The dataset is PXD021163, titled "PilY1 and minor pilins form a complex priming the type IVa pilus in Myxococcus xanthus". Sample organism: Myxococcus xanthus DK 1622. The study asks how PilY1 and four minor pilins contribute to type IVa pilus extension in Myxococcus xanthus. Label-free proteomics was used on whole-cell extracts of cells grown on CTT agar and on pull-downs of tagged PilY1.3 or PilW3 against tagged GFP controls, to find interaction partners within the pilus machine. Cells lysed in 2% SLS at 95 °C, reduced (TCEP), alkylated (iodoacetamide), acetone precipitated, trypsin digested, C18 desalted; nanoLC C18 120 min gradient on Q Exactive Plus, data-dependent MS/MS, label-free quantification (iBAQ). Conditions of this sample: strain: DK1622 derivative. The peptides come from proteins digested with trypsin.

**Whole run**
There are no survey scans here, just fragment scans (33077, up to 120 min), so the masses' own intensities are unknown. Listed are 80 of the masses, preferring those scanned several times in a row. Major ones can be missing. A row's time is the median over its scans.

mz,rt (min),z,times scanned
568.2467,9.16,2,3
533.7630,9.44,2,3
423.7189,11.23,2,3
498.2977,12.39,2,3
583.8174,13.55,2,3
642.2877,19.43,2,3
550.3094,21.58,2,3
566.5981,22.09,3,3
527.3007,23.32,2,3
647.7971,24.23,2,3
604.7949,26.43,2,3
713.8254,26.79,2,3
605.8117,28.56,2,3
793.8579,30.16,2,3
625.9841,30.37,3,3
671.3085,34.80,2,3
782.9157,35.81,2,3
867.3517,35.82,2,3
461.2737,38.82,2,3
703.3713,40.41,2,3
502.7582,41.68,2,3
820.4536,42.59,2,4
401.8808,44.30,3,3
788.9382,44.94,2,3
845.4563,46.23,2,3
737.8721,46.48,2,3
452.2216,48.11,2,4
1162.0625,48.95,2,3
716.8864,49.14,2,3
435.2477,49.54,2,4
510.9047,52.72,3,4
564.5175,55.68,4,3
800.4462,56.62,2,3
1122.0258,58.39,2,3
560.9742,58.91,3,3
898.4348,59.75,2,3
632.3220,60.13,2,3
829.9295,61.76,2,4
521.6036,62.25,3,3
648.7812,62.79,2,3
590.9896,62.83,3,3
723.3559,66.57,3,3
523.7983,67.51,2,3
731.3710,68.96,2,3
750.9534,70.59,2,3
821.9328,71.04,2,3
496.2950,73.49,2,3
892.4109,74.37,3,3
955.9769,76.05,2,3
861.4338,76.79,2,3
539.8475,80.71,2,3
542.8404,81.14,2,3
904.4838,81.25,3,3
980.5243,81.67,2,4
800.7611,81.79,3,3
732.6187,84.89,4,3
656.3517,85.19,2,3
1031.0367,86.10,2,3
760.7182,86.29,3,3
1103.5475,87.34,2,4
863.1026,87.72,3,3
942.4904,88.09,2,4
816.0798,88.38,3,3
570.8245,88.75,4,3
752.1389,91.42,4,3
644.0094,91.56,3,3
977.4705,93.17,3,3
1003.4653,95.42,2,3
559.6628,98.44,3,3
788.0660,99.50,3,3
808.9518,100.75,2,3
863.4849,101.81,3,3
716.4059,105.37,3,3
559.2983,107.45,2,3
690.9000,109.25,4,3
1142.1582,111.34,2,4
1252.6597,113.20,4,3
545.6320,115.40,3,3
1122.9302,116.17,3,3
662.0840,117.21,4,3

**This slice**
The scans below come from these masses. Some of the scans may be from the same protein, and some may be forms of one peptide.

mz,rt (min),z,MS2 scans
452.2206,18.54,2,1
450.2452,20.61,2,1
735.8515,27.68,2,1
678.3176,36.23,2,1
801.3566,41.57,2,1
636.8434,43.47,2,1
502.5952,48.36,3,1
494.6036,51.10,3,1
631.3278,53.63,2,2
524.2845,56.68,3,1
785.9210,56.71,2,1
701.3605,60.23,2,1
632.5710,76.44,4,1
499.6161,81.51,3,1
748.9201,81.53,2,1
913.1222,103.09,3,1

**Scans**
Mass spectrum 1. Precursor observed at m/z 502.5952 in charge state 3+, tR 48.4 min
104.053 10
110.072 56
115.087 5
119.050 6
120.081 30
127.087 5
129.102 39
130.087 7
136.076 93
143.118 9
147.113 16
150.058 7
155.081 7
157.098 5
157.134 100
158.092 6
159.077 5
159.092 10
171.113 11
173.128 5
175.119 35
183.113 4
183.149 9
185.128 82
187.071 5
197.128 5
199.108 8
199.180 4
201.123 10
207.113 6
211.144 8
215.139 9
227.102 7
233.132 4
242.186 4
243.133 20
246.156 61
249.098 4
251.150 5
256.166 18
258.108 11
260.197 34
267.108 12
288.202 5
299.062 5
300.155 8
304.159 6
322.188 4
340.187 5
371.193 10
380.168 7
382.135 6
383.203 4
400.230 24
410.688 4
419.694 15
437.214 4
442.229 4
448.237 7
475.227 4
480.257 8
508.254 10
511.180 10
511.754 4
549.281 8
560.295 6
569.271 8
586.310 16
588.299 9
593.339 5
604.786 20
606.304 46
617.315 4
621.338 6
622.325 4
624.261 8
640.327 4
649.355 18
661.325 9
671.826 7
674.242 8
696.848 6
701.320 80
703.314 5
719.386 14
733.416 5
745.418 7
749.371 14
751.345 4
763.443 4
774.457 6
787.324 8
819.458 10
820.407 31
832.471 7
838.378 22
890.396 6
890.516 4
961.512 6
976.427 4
Explained peaks:
- immonium H, 110.072
- a2, 157.134
- y1-NH3, 158.092
- y1, 175.119
- b2, 185.128
- y2, 246.156
- int AIA, 256.166
- int ADA, 258.108
- int IAD, 300.155
- int ALH, 322.188
- int AIAD, 371.193
- y7-H2O(2+), 410.688
- y7(2+), 419.694
- int DALH, 437.214
- y4, 475.227
- y9(2+), 511.754
- y10(2+), 569.271
- y11(2+), 604.786
- y12(2+), 661.325
- y13(2+), 696.848
- y6, 701.320
- y7, 838.378
Top hit: LAIADALHPENDAR, probability 99%
From: Dipeptidyl peptidase IV (dpp4, Q1DEY9)

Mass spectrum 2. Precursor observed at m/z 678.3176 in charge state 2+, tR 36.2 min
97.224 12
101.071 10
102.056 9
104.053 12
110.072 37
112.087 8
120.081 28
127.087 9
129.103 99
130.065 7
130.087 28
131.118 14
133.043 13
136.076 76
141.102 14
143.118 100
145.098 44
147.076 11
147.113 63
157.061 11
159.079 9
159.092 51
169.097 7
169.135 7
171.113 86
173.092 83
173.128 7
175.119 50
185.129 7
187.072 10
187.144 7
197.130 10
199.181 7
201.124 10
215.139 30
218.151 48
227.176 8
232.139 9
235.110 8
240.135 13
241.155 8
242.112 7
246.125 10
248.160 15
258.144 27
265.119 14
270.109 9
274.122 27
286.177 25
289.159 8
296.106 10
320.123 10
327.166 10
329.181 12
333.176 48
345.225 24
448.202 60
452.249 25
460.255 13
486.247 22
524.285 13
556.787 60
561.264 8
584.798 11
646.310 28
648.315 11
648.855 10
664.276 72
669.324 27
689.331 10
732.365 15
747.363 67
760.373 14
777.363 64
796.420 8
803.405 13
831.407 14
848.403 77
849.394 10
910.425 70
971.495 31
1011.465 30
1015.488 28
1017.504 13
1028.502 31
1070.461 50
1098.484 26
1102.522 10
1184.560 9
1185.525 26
Explained peaks:
- immonium E, 102.056
- y1-H2O, 129.103
- y1-NH3, 130.087
- immonium Y, 136.076
- a2, 143.118
- y1, 147.113
- b2, 171.113
- b3-H2O, 240.135
- b3, 258.144
- b4-H2O, 327.166
- y3, 333.176
- y4, 448.202
- b6-H2O, 561.264
- y6, 664.276
- y7, 777.363
- y8, 848.403
- y9, 1011.465
- y10, 1098.484
- y11, 1185.525
Top hit: GLSSYALSEDGEK, probability 99%
From: Dipeptidyl peptidase IV (dpp4, Q1DEY9)

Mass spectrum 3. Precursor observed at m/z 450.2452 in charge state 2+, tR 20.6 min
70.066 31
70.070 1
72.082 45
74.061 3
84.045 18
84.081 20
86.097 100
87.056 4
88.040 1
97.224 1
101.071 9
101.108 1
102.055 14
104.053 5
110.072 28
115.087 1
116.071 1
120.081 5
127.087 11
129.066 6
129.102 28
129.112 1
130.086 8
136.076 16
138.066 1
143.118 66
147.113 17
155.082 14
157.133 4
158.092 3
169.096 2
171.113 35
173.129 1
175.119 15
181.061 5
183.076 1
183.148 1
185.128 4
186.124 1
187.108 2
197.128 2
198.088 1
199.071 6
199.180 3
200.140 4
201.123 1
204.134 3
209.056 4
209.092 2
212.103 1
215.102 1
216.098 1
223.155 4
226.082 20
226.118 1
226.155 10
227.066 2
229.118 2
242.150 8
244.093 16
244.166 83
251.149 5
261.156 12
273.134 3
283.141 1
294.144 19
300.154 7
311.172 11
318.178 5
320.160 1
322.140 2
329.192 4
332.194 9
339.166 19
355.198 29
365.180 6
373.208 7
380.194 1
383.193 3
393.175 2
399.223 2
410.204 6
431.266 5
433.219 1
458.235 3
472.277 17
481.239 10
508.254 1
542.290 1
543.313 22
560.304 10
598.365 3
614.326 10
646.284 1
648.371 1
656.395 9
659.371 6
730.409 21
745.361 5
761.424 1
Explained peaks:
- immonium P, 70.066
- immonium V, 72.082
- immonium E-H2O, 84.045
- immonium K-NH3, 84.081
- immonium L/I, 86.097
- immonium N, 87.056
- immonium K, 101.108
- a1, 102.055
- y1-H2O, 129.102
- y1-NH3, 130.086
- y1, 147.113
- int LA-CO, 157.133
- int LA, 185.128
- int VE-CO, 201.123
- a2, 216.098
- b2-H2O, 226.082
- y2-H2O, 226.155
- b2-NH3, 227.066
- int VE, 229.118
- b2, 244.093
- y2, 244.166
- int AVE, 300.154
- b3-H2O, 339.166
- y3-H2O, 355.198
- y3, 373.208
- b4-H2O, 410.204
- y4, 472.277
- y5, 543.313
- y6, 656.395
Top hit: ENLAVEPK, probability 99%
From: Dipeptidyl peptidase IV (dpp4, Q1DEY9)
Further peaks fit a co-eluting peptide: AVAVEVAGGK (2+), giving b2 171.113, y2 204.134, b3 242.150, y3 261.156, y4 332.194, y6 560.304, y7 659.371, y8 730.409

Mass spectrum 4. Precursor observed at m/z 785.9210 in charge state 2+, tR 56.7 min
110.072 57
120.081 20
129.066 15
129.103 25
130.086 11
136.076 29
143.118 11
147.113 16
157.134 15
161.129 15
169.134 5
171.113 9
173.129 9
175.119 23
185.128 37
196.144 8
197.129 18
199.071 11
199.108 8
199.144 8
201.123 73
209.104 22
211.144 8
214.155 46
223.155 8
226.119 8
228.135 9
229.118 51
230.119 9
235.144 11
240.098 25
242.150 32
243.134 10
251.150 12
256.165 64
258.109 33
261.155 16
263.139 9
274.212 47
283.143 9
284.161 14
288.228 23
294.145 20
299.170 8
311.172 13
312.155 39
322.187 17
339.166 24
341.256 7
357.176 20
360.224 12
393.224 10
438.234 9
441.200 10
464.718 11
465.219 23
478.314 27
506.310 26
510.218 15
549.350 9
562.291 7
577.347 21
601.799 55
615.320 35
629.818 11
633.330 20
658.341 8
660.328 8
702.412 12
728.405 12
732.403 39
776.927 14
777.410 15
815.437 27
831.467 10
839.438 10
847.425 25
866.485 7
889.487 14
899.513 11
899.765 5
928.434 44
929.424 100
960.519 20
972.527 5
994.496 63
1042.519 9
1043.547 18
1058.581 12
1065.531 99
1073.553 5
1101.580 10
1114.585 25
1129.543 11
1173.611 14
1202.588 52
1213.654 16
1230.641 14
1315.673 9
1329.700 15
Explained peaks:
- immonium H, 110.072
- immonium F, 120.081
- a2, 157.134
- y1, 175.119
- b2, 185.128
- b3, 256.165
- int ALH, 322.187
- int ALHA, 393.224
- a5, 478.314
- b5, 506.310
- a6, 549.350
- y5, 562.291
- b6, 577.347
- y11(2+), 601.799
- y6-H2O, 615.320
- y6, 633.330
- y12(2+), 658.341
- y7, 732.403
- prec-NH3(2+), 777.410
- b8, 839.438
- y8, 847.425
- y9, 994.496
- y10, 1065.531
- y11, 1202.588
- y12, 1315.673
Top hit: ALALHAFDVATGQTR, probability 99%
From: Dipeptidyl peptidase IV (dpp4, Q1DEY9)

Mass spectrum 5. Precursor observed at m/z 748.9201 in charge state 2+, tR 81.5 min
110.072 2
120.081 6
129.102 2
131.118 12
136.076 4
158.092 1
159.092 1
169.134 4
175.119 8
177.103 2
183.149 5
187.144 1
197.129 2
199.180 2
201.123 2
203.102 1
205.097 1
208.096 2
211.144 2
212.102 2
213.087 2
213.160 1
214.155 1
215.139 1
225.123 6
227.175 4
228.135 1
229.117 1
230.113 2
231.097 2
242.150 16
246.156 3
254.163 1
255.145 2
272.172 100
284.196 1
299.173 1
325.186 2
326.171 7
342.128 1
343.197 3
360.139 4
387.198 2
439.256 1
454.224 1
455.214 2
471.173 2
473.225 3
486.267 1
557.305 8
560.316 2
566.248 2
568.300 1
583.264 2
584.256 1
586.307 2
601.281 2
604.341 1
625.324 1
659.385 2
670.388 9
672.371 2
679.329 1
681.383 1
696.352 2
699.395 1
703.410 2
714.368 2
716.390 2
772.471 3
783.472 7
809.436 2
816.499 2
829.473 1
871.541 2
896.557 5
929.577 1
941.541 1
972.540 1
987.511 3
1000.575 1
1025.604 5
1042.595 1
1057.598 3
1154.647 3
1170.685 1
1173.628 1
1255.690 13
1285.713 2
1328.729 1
Explained peaks:
- y1-NH3, 158.092
- y1, 175.119
- int LL-CO, 199.180
- int TE-CO, 203.102
- int QT-H2O, 212.102
- int DP, 213.087
- a2, 214.155
- b2-NH3, 225.123
- int LL, 227.175
- int QT, 230.113
- int TE, 231.097
- b2, 242.150
- y2-H2O, 254.163
- y2-NH3, 255.145
- y2, 272.172
- int LAV, 284.196
- b3-H2O, 325.186
- b3-NH3, 326.171
- int TEE-H2O, 342.128
- b3, 343.197
- int TEE, 360.139
- y3, 387.198
- b4-NH3, 455.214
- int TEEL, 473.225
- y4, 486.267
- y5, 557.305
- b5-NH3, 584.256
- b5, 601.281
- y6, 670.388
- b6-H2O, 696.352
- b6, 714.368
- y7, 783.472
- b7-H2O, 809.436
- y8, 896.557
- y9, 1025.604
- y10, 1154.647
- y11, 1255.690
Top hit: LQTEELLLAVDPR, probability 99%
From: Dipeptidyl peptidase IV (dpp4, Q1DEY9)

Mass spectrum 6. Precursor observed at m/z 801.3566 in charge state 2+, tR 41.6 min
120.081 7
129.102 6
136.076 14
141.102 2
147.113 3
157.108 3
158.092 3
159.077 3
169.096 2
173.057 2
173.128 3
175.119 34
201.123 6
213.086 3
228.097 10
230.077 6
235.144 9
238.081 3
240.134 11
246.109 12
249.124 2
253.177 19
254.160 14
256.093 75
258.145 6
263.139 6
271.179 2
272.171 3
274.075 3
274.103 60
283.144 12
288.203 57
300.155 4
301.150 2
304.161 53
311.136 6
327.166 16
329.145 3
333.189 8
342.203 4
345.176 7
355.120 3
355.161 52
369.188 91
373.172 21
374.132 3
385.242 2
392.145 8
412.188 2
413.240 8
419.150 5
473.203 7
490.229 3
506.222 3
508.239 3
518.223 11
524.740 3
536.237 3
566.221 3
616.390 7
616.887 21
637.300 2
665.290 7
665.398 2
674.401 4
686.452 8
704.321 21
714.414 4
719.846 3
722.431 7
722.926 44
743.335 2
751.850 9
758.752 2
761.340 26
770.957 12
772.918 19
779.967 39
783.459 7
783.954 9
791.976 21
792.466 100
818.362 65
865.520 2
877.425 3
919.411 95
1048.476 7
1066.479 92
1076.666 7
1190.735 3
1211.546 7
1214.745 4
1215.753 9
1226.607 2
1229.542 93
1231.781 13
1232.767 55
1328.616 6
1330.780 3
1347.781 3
Explained peaks:
- immonium F, 120.081
- immonium Y, 136.076
- y1-H2O, 157.108
- y1-NH3, 158.092
- int GT, 159.077
- b2, 173.057
- int TV-CO, 173.128
- y1, 175.119
- int TV, 201.123
- int VY-CO, 235.144
- int GTV-H2O, 240.134
- a3, 246.109
- int FT, 249.124
- b3-H2O, 256.093
- int GTV, 258.145
- int VY, 263.139
- b3, 274.103
- int YF-CO, 283.144
- y2, 304.161
- int YF, 311.136
- a4, 345.176
- b4-H2O, 355.161
- b4, 373.172
- int YFT, 412.188
- y4, 506.222
- a5, 508.239
- b5-H2O, 518.223
- y10-H2O(2+), 524.740
- b5, 536.237
- b6-H2O, 665.290
- y6, 704.321
- y7-H2O, 743.335
- y7, 761.340
- y8, 818.362
- y9, 919.411
- y10-H2O, 1048.476
- y10, 1066.479
- y11, 1229.542
- y12, 1328.616
Top hit: DGTVYFTGGPTSDER, probability 99%
From: Dipeptidyl peptidase IV (dpp4, Q1DEY9)

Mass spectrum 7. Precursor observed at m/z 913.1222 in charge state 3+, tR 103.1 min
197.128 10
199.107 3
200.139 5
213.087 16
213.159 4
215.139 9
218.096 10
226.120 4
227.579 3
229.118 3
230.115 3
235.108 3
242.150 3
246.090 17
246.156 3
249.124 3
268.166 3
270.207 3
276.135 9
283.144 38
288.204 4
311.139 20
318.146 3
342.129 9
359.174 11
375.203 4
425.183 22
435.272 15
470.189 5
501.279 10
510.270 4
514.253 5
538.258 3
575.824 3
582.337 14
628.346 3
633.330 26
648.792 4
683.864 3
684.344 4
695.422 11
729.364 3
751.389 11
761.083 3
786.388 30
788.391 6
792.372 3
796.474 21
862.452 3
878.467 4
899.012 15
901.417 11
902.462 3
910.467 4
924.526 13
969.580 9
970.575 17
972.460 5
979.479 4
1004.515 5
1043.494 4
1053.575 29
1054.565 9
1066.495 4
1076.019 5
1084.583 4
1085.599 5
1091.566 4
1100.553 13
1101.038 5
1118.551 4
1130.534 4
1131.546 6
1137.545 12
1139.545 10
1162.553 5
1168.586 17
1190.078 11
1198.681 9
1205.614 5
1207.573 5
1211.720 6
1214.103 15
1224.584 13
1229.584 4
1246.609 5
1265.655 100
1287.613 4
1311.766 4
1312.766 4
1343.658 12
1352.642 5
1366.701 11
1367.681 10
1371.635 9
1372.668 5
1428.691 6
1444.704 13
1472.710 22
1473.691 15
Explained peaks:
- int TL-H2O, 197.128
- int TP, 199.107
- int PD, 213.087
- int TL, 215.139
- int QT, 230.115
- int SF, 235.108
- int FT, 249.124
- a2, 283.144
- y2, 288.204
- b2, 311.139
- int PDE, 342.129
- int FNI, 375.203
- b3, 425.183
- y3, 435.272
- int PDEQ, 470.189
- a4, 510.270
- b4, 538.258
- y4, 582.337
- y10(2+), 633.330
- y11(2+), 683.864
- y5, 695.422
- b6, 751.389
- y6, 796.474
- y7, 924.526
- b8, 979.479
- y8, 1053.575
- y19(2+), 1100.553
- b10, 1137.545
- y9, 1168.586
- y21-NH3(2+), 1205.614
- b11-NH3, 1207.573
- y21(2+), 1214.103
- b11, 1224.584
- y10, 1265.655
- a12, 1343.658
- y11, 1366.701
- b12, 1371.635
- a13, 1444.704
- b13, 1472.710
Top hit: YFNIGRPMGTSFTPDEQTLFFLR, probability 50%; alternatively YFNLGRPMGTSFTPDEQTLFFLR, probability 50%
These differ only by I and L, which have the same mass.
From: Dipeptidyl peptidase IV (dpp4, Q1DEY9)

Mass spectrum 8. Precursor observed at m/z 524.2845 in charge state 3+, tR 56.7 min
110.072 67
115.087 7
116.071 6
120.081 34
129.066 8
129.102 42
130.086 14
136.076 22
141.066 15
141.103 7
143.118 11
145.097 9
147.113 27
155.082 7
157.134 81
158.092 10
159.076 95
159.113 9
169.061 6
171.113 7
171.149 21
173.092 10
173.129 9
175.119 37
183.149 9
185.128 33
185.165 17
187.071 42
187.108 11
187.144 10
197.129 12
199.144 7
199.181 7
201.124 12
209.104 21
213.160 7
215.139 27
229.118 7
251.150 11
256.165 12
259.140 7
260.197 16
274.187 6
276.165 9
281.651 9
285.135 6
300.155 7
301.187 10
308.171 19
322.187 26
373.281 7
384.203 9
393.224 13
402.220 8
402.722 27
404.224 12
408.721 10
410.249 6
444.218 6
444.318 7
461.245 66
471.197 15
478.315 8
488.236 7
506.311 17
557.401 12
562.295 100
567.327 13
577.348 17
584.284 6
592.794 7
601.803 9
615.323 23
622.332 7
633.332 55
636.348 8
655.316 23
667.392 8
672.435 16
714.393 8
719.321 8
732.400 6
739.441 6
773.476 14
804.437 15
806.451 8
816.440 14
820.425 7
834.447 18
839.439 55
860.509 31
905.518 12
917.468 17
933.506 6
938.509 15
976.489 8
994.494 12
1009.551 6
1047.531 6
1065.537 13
Same neutral mass as scan 4, at another charge and at about the same time. Shared peaks include scan 4's b8, y1, y5, y6, y7, y9, y10 and y11(2+).
Explained peaks:
- immonium H, 110.072
- immonium F, 120.081
- int TG-H2O, 141.066
- int VA-CO, 143.118
- int AT-CO, 145.097
- int AT-H2O, 155.082
- a2, 157.134
- y1-NH3, 158.092
- int TG, 159.076
- int VA, 171.113
- int AT, 173.092
- y1, 175.119
- b2, 185.128
- int HA, 209.104
- int LH, 251.150
- b3, 256.165
- y2-NH3, 259.140
- y2, 276.165
- y5(2+), 281.651
- int ALH, 322.187
- int ALHA, 393.224
- y3, 404.224
- y4-NH3, 444.218
- y4, 461.245
- int HAFD, 471.197
- a5, 478.315
- b5, 506.311
- y5, 562.295
- b6, 577.348
- y11-H2O(2+), 592.794
- y11(2+), 601.803
- y6-H2O, 615.323
- y6, 633.332
- y7-H2O, 714.393
- y7, 732.400
- b8, 839.439
- b9, 938.509
- y9-H2O, 976.489
- y9, 994.494
- b10, 1009.551
- y10-H2O, 1047.531
- y10, 1065.537
Top hit: ALALHAFDVATGQTR, probability 99%
From: Dipeptidyl peptidase IV (dpp4, Q1DEY9)

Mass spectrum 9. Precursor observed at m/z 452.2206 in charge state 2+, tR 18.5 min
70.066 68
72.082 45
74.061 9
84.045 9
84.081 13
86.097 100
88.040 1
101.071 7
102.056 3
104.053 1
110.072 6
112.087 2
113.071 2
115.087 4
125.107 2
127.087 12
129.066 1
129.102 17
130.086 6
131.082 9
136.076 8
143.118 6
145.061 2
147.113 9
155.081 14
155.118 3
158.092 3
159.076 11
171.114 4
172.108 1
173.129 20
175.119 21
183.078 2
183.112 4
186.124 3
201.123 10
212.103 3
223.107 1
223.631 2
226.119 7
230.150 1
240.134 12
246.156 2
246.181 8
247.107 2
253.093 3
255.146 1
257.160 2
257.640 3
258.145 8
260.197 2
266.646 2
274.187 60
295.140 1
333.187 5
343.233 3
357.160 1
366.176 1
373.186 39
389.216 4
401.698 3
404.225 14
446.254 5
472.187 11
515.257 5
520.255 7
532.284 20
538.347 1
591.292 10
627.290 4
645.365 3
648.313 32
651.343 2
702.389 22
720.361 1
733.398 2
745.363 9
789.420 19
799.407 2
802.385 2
Explained peaks:
- immonium P, 70.066
- immonium V, 72.082
- a1, 74.061
- immonium D, 88.040
- int GA-CO, 101.071
- immonium M, 104.053
- immonium R-NH3, 112.087
- int GP-CO, 127.087
- int GA, 129.066
- a2, 131.082
- int GP, 155.081
- y1-NH3, 158.092
- b2, 159.076
- y1, 175.119
- int GPG, 212.103
- int PGA, 226.119
- y2-NH3, 257.160
- y2, 274.187
- b4-H2O, 295.140
- int PGAM, 357.160
- b5-H2O, 366.176
- y7(2+), 373.186
- y3, 389.216
- y8(2+), 401.698
- int PGAMD, 472.187
- y4, 520.255
- y5, 591.292
- y6, 648.313
- y7, 745.363
- y8, 802.385
Top hit: TGPGAMDVR, probability 99%
From: Dipeptidyl peptidase IV (dpp4, Q1DEY9)
Further peaks fit a co-eluting peptide: LSGLQASAR (2+), giving b2 201.123, y2 246.156, b3 258.145, y3 333.187, y4 404.225, y5 532.284, y6 645.365, y7 702.389, y8 789.420

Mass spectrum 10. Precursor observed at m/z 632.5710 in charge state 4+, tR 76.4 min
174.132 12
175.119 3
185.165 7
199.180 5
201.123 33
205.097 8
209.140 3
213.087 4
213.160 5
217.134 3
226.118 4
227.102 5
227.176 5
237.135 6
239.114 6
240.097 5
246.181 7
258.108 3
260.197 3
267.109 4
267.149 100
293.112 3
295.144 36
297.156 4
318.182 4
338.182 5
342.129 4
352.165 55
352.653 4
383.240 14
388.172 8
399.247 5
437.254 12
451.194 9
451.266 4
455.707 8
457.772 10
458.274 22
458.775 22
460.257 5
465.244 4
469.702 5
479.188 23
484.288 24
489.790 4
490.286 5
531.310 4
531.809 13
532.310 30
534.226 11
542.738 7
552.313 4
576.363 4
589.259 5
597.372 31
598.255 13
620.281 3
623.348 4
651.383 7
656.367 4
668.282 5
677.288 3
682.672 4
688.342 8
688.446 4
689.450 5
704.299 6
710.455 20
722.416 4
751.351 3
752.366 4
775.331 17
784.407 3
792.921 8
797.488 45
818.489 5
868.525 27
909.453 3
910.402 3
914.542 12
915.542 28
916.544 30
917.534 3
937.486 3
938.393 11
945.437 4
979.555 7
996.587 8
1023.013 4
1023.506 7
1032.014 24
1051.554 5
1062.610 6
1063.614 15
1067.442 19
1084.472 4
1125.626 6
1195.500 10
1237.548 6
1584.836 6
Explained peaks:
- int LL-CO, 199.180
- int SL, 201.123
- int FG, 205.097
- int HV-CO, 209.140
- int PD, 213.087
- int PQ, 226.118
- int LL, 227.176
- int HV, 237.135
- int TH, 239.114
- int EQ-H2O, 240.097
- y2, 246.181
- int EQ, 258.108
- int EH, 267.109
- a2, 267.149
- int YE, 293.112
- b2, 295.144
- int PQA, 297.156
- int FGL, 318.182
- int THV, 338.182
- int PDE, 342.129
- b3, 352.165
- y3, 383.240
- y7(2+), 399.247
- a4, 437.254
- int LTHV, 451.266
- b4, 465.244
- int PDEH, 479.188
- y4, 484.288
- y9-H2O(2+), 489.790
- y9-NH3(2+), 490.286
- int PQAYE, 589.259
- y5, 597.372
- y18(3+), 688.342
- int PDEHPQ, 704.299
- y6, 710.455
- y14-NH3(2+), 784.407
- y14(2+), 792.921
- y7, 797.488
- y8, 868.525
- y9-NH3, 979.555
- y9, 996.587
- y18-H2O(2+), 1023.013
- y18-NH3(2+), 1023.506
- y18(2+), 1032.014
- y10, 1125.626
- y14, 1584.836
Top hit: FFGLPDEHPQAYEQASLLTHVK, probability 99%
From: Dipeptidyl peptidase IV (dpp4, Q1DEY9)

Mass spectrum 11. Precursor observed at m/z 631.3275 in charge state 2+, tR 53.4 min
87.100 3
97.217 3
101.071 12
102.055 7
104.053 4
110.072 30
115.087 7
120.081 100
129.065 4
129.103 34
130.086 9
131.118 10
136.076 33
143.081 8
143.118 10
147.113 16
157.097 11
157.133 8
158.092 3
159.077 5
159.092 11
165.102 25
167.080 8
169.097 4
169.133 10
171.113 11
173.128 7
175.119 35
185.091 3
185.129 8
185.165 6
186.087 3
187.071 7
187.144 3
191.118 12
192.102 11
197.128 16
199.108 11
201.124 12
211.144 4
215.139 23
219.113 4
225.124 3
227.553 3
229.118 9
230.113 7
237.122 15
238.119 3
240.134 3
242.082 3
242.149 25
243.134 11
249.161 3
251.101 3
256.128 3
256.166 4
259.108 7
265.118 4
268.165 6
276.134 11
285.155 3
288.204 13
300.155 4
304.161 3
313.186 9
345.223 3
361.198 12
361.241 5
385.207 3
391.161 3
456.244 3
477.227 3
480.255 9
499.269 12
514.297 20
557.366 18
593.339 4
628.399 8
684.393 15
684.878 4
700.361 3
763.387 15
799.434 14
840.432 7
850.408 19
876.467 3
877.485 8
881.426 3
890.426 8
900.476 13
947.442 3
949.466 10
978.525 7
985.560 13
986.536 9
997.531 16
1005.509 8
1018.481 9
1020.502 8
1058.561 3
Explained peaks:
- a2, 115.087
- b2, 143.081
- y1-NH3, 158.092
- immonium W, 159.092
- y1, 175.119
- b3, 242.149
- b4, 313.186
- y2, 361.198
- y6, 763.387
- y7, 850.408
- y8, 949.466
- y9, 1020.502
Top hit: AAVAVSSVTDWR, probability 90%
From: Dipeptidyl peptidase IV (dpp4, Q1DEY9)

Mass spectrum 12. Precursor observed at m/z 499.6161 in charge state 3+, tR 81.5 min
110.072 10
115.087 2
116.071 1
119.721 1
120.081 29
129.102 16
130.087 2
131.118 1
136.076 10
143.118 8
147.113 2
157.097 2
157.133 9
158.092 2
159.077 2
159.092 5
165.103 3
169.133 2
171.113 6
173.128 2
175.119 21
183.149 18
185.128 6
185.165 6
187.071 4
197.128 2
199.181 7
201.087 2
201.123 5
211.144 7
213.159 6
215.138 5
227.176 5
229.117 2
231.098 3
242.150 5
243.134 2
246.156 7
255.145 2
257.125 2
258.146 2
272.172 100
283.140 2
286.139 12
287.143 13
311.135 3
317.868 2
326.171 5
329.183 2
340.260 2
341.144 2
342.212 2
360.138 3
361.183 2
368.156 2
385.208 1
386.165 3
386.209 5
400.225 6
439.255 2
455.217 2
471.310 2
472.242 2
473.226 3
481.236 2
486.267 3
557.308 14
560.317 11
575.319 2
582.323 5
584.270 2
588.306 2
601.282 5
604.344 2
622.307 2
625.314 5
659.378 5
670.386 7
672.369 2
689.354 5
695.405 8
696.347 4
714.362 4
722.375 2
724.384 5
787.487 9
The same neutral mass as scan 5, at another charge and at about the same time. Shared peaks include that scan's b2, b5, b6, y1, y2, y4, y5 and y6.
Explained peaks:
- y1-NH3, 158.092
- y1, 175.119
- b2, 242.150
- y2-NH3, 255.145
- y2, 272.172
- int AVD, 286.139
- b3-NH3, 326.171
- int LLL, 340.260
- int TEE, 360.138
- b4-NH3, 455.217
- b4, 472.242
- int TEEL, 473.226
- y4, 486.267
- y5, 557.308
- b5, 601.282
- y6, 670.386
- b6, 714.362
Top hit: LQTEELLLAVDPR, probability 99%
From: Dipeptidyl peptidase IV (dpp4, Q1DEY9)

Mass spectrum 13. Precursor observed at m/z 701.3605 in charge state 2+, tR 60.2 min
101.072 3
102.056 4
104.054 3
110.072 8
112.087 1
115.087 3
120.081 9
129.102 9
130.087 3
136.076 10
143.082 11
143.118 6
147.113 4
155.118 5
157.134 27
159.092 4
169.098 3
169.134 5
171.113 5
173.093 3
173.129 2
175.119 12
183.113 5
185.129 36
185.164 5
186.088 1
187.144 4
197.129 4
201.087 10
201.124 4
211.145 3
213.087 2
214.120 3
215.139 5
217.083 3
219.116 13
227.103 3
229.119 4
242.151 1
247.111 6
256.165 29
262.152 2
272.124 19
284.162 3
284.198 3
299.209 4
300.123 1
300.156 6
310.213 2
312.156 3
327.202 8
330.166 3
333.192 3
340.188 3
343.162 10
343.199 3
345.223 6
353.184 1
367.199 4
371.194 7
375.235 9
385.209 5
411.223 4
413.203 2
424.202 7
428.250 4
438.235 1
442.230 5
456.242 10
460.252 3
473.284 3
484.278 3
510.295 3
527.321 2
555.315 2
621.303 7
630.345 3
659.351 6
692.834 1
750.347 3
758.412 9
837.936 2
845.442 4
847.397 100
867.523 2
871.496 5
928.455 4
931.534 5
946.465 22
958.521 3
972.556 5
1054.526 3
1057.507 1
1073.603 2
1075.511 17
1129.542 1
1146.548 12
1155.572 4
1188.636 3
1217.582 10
Explained peaks:
- immonium E, 102.056
- immonium M, 104.054
- immonium R-NH3, 112.087
- int AA-CO, 115.087
- int AA, 143.082
- a2, 157.134
- int VP-CO, 169.134
- int AE-CO, 173.093
- int LS-CO, 173.129
- y1, 175.119
- int LS-H2O, 183.113
- b2, 185.129
- int VP, 197.129
- int AE, 201.087
- int LS, 201.124
- int PE, 227.103
- int EV, 229.119
- b3, 256.165
- y2, 262.152
- int AAE, 272.124
- a4, 299.209
- int AEV, 300.156
- b4, 327.202
- int AAEV, 371.194
- y3, 375.235
- int LAAE, 385.209
- y7(2+), 424.202
- a5, 428.250
- b5-H2O, 438.235
- b5, 456.242
- a6, 527.321
- b6, 555.315
- y5, 621.303
- y6, 750.347
- y7, 847.397
- y8-H2O, 928.455
- y8, 946.465
- y9-H2O, 1057.507
- y9, 1075.511
- y10, 1146.548
- y11, 1217.582
Top hit: ALAAEVPEMDLSR, probability 90%
From: Dipeptidyl peptidase IV (dpp4, Q1DEY9)

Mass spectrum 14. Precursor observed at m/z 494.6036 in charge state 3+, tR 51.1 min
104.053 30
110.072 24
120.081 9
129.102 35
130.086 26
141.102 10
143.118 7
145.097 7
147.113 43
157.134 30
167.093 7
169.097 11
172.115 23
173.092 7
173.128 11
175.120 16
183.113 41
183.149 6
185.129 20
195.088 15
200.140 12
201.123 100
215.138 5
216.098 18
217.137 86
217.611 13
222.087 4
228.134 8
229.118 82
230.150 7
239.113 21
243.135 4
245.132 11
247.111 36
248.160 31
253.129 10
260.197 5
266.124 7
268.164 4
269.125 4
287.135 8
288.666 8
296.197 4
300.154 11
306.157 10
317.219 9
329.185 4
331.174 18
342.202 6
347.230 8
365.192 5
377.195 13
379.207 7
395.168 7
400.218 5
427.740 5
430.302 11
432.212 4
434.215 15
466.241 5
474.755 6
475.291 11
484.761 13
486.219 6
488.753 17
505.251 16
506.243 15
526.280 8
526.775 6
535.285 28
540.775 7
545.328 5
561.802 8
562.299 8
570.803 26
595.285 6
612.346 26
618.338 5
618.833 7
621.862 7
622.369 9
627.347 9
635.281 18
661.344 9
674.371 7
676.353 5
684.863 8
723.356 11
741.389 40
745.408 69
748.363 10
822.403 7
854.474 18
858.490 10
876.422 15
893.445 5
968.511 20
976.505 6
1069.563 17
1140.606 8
Explained peaks:
- immonium H, 110.072
- y1-H2O, 129.102
- y1-NH3, 130.086
- y1, 147.113
- a2, 201.123
- b2, 229.118
- y2-H2O, 230.150
- y2, 248.160
- int ATN-H2O, 269.125
- int ATN, 287.135
- int DLA, 300.154
- b3, 342.202
- y3, 347.230
- int HQV, 365.192
- int EHQ, 395.168
- int LATN, 400.218
- y7(2+), 427.740
- int HQVT, 466.241
- y4, 475.291
- y8(2+), 484.761
- y9-H2O(2+), 526.280
- y9-NH3(2+), 526.775
- y9(2+), 535.285
- y10-H2O(2+), 561.802
- y10(2+), 570.803
- y5, 612.346
- y11-H2O(2+), 618.338
- y11-NH3(2+), 618.833
- y11(2+), 627.347
- y12-NH3(2+), 676.353
- y12(2+), 684.863
- y6, 741.389
- y7, 854.474
- y8, 968.511
- y9, 1069.563
- y10, 1140.606
Top hit: LDLATNIEHQVTK, probability 99%
From: Dipeptidyl peptidase IV (dpp4, Q1DEY9)
Further peaks fit a co-eluting peptide: MIAEDLGIK (2+), giving b2 245.132, y2 260.197, y3 317.219, y4 430.302, y5 545.328, y6 674.371, y7 745.408, y8 858.490

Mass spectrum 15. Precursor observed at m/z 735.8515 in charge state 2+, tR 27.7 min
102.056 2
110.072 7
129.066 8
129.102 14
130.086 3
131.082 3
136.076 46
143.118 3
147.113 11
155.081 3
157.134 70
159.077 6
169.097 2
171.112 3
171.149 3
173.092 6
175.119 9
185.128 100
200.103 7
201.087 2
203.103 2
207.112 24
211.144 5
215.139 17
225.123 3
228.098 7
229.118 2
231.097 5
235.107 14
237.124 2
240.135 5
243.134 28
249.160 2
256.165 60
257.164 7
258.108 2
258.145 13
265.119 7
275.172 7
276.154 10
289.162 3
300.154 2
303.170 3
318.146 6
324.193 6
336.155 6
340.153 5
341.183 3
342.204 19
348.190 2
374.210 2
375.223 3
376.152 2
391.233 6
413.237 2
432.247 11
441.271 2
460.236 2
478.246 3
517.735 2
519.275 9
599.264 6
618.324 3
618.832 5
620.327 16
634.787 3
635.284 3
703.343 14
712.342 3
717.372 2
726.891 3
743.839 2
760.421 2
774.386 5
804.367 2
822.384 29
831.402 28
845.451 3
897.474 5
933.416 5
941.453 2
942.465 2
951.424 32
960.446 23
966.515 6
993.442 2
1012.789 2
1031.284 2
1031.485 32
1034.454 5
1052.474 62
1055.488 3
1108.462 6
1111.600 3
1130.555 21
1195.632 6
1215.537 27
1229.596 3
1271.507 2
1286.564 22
Explained peaks:
- immonium E, 102.056
- y1-H2O, 129.102
- y1-NH3, 130.086
- immonium Y, 136.076
- y1, 147.113
- a2, 157.134
- b2, 185.128
- int TE-CO, 203.103
- int AY-CO, 207.112
- int VE, 229.118
- int TE, 231.097
- int AY, 235.107
- int YT-CO, 237.124
- b3, 256.165
- y2-H2O, 258.145
- int YT, 265.119
- y2, 276.154
- int AYT-H2O, 318.146
- int AYT, 336.155
- int LAY, 348.190
- y3, 375.223
- y4, 432.247
- y10-H2O(2+), 517.735
- y5, 519.275
- y11-H2O(2+), 599.264
- y6, 620.327
- y12-H2O(2+), 634.787
- y12-H2O(2+)+i, 635.284
- y8-H2O, 804.367
- y8, 822.384
- y9-H2O, 933.416
- y9, 951.424
- y10-H2O, 1034.454
- y10, 1052.474
- y11, 1215.537
- y12, 1286.564
Top hit: ALAYTESDTSGVEK, probability 99%
From: Dipeptidyl peptidase IV (dpp4, Q1DEY9)

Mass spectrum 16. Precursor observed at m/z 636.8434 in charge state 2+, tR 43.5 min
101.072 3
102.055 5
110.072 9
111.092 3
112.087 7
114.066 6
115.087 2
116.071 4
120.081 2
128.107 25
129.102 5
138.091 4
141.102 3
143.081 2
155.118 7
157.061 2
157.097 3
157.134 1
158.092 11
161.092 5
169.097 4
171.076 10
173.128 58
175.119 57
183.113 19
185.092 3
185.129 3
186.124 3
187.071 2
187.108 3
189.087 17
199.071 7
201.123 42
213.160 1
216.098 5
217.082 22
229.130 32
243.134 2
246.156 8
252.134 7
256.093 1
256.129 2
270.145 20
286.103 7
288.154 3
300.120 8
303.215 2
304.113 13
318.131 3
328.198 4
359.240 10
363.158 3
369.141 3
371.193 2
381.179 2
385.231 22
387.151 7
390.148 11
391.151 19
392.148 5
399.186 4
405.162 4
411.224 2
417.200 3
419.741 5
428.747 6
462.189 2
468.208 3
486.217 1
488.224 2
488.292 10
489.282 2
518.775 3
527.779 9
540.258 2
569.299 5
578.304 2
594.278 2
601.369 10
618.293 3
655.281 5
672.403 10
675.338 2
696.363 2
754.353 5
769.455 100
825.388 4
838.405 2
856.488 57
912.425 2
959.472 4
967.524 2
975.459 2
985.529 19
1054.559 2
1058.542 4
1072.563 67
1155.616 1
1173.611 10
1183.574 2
Explained peaks:
- immonium E, 102.055
- immonium R-NH3, 112.087
- int PA-CO, 141.102
- int SP-CO, 157.097
- int AL-CO, 157.134
- y1-NH3, 158.092
- int TS-CO, 161.092
- int PA, 169.097
- int TS-H2O, 171.076
- a2, 173.128
- y1, 175.119
- b2-H2O, 183.113
- int SP, 185.092
- int AL, 185.129
- int TS, 189.087
- int SE-H2O, 199.071
- b2, 201.123
- int SE, 217.082
- y2-NH3, 229.130
- int LE, 243.134
- y2, 246.156
- int SPA, 256.129
- b3-H2O, 270.145
- int SES-H2O, 286.103
- b3, 288.154
- int TSE-H2O, 300.120
- int SES, 304.113
- int TSE, 318.131
- y3, 359.240
- y7(2+), 385.231
- b4-H2O, 399.186
- int TSES, 405.162
- int PALE, 411.224
- b4, 417.200
- y8-H2O(2+), 419.741
- y8(2+), 428.747
- b5-H2O, 486.217
- y10-H2O(2+), 527.779
- y11-H2O(2+), 578.304
- y5, 601.369
- y6, 672.403
- y7, 769.455
- y8, 856.488
- y9-H2O, 967.524
- y9, 985.529
- y10-H2O, 1054.559
- y10, 1072.563
- y11, 1173.611
Top hit: VTSESPALELAR, probability 99%
From: Dipeptidyl peptidase IV (dpp4, Q1DEY9)

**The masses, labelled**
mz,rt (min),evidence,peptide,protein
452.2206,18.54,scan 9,TGPGAMDVR,dpp4
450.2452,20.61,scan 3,ENLAVEPK,dpp4
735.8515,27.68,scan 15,ALAYTESDTSGVEK,dpp4
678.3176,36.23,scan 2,GLSSYALSEDGEK,dpp4
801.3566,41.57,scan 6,DGTVYFTGGPTSDER,dpp4
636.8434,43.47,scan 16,VTSESPALELAR,dpp4
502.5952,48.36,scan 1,LAIADALHPENDAR,dpp4
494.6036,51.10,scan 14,LDLATNIEHQVTK,dpp4
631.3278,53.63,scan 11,AAVAVSSVTDWR,dpp4
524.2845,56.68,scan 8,ALALHAFDVATGQTR,dpp4
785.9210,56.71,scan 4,ALALHAFDVATGQTR,dpp4
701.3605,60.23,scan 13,ALAAEVPEMDLSR,dpp4
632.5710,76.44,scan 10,FFGLPDEHPQAYEQASLLTHVK,dpp4
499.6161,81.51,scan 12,LQTEELLLAVDPR,dpp4
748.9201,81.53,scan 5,LQTEELLLAVDPR,dpp4
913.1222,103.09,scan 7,YFNIGRPMGTSFTPDEQTLFFLR (I or L uncertain),dpp4

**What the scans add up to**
- Scans 1, 2, 3, 4, 5, 6, 7, 8, 9, 10, 11, 12, 13, 14, 15 and 16: 14 peptides of Dipeptidyl peptidase IV (dpp4, Q1DEY9). These scans cover residues 72-94, 101-115, 129-136, 148-160, 184-192, 211-223, 256-283, 341-353, 427-441, 455-466, 611-623, 649-660 and 670-691 of its 762 residues.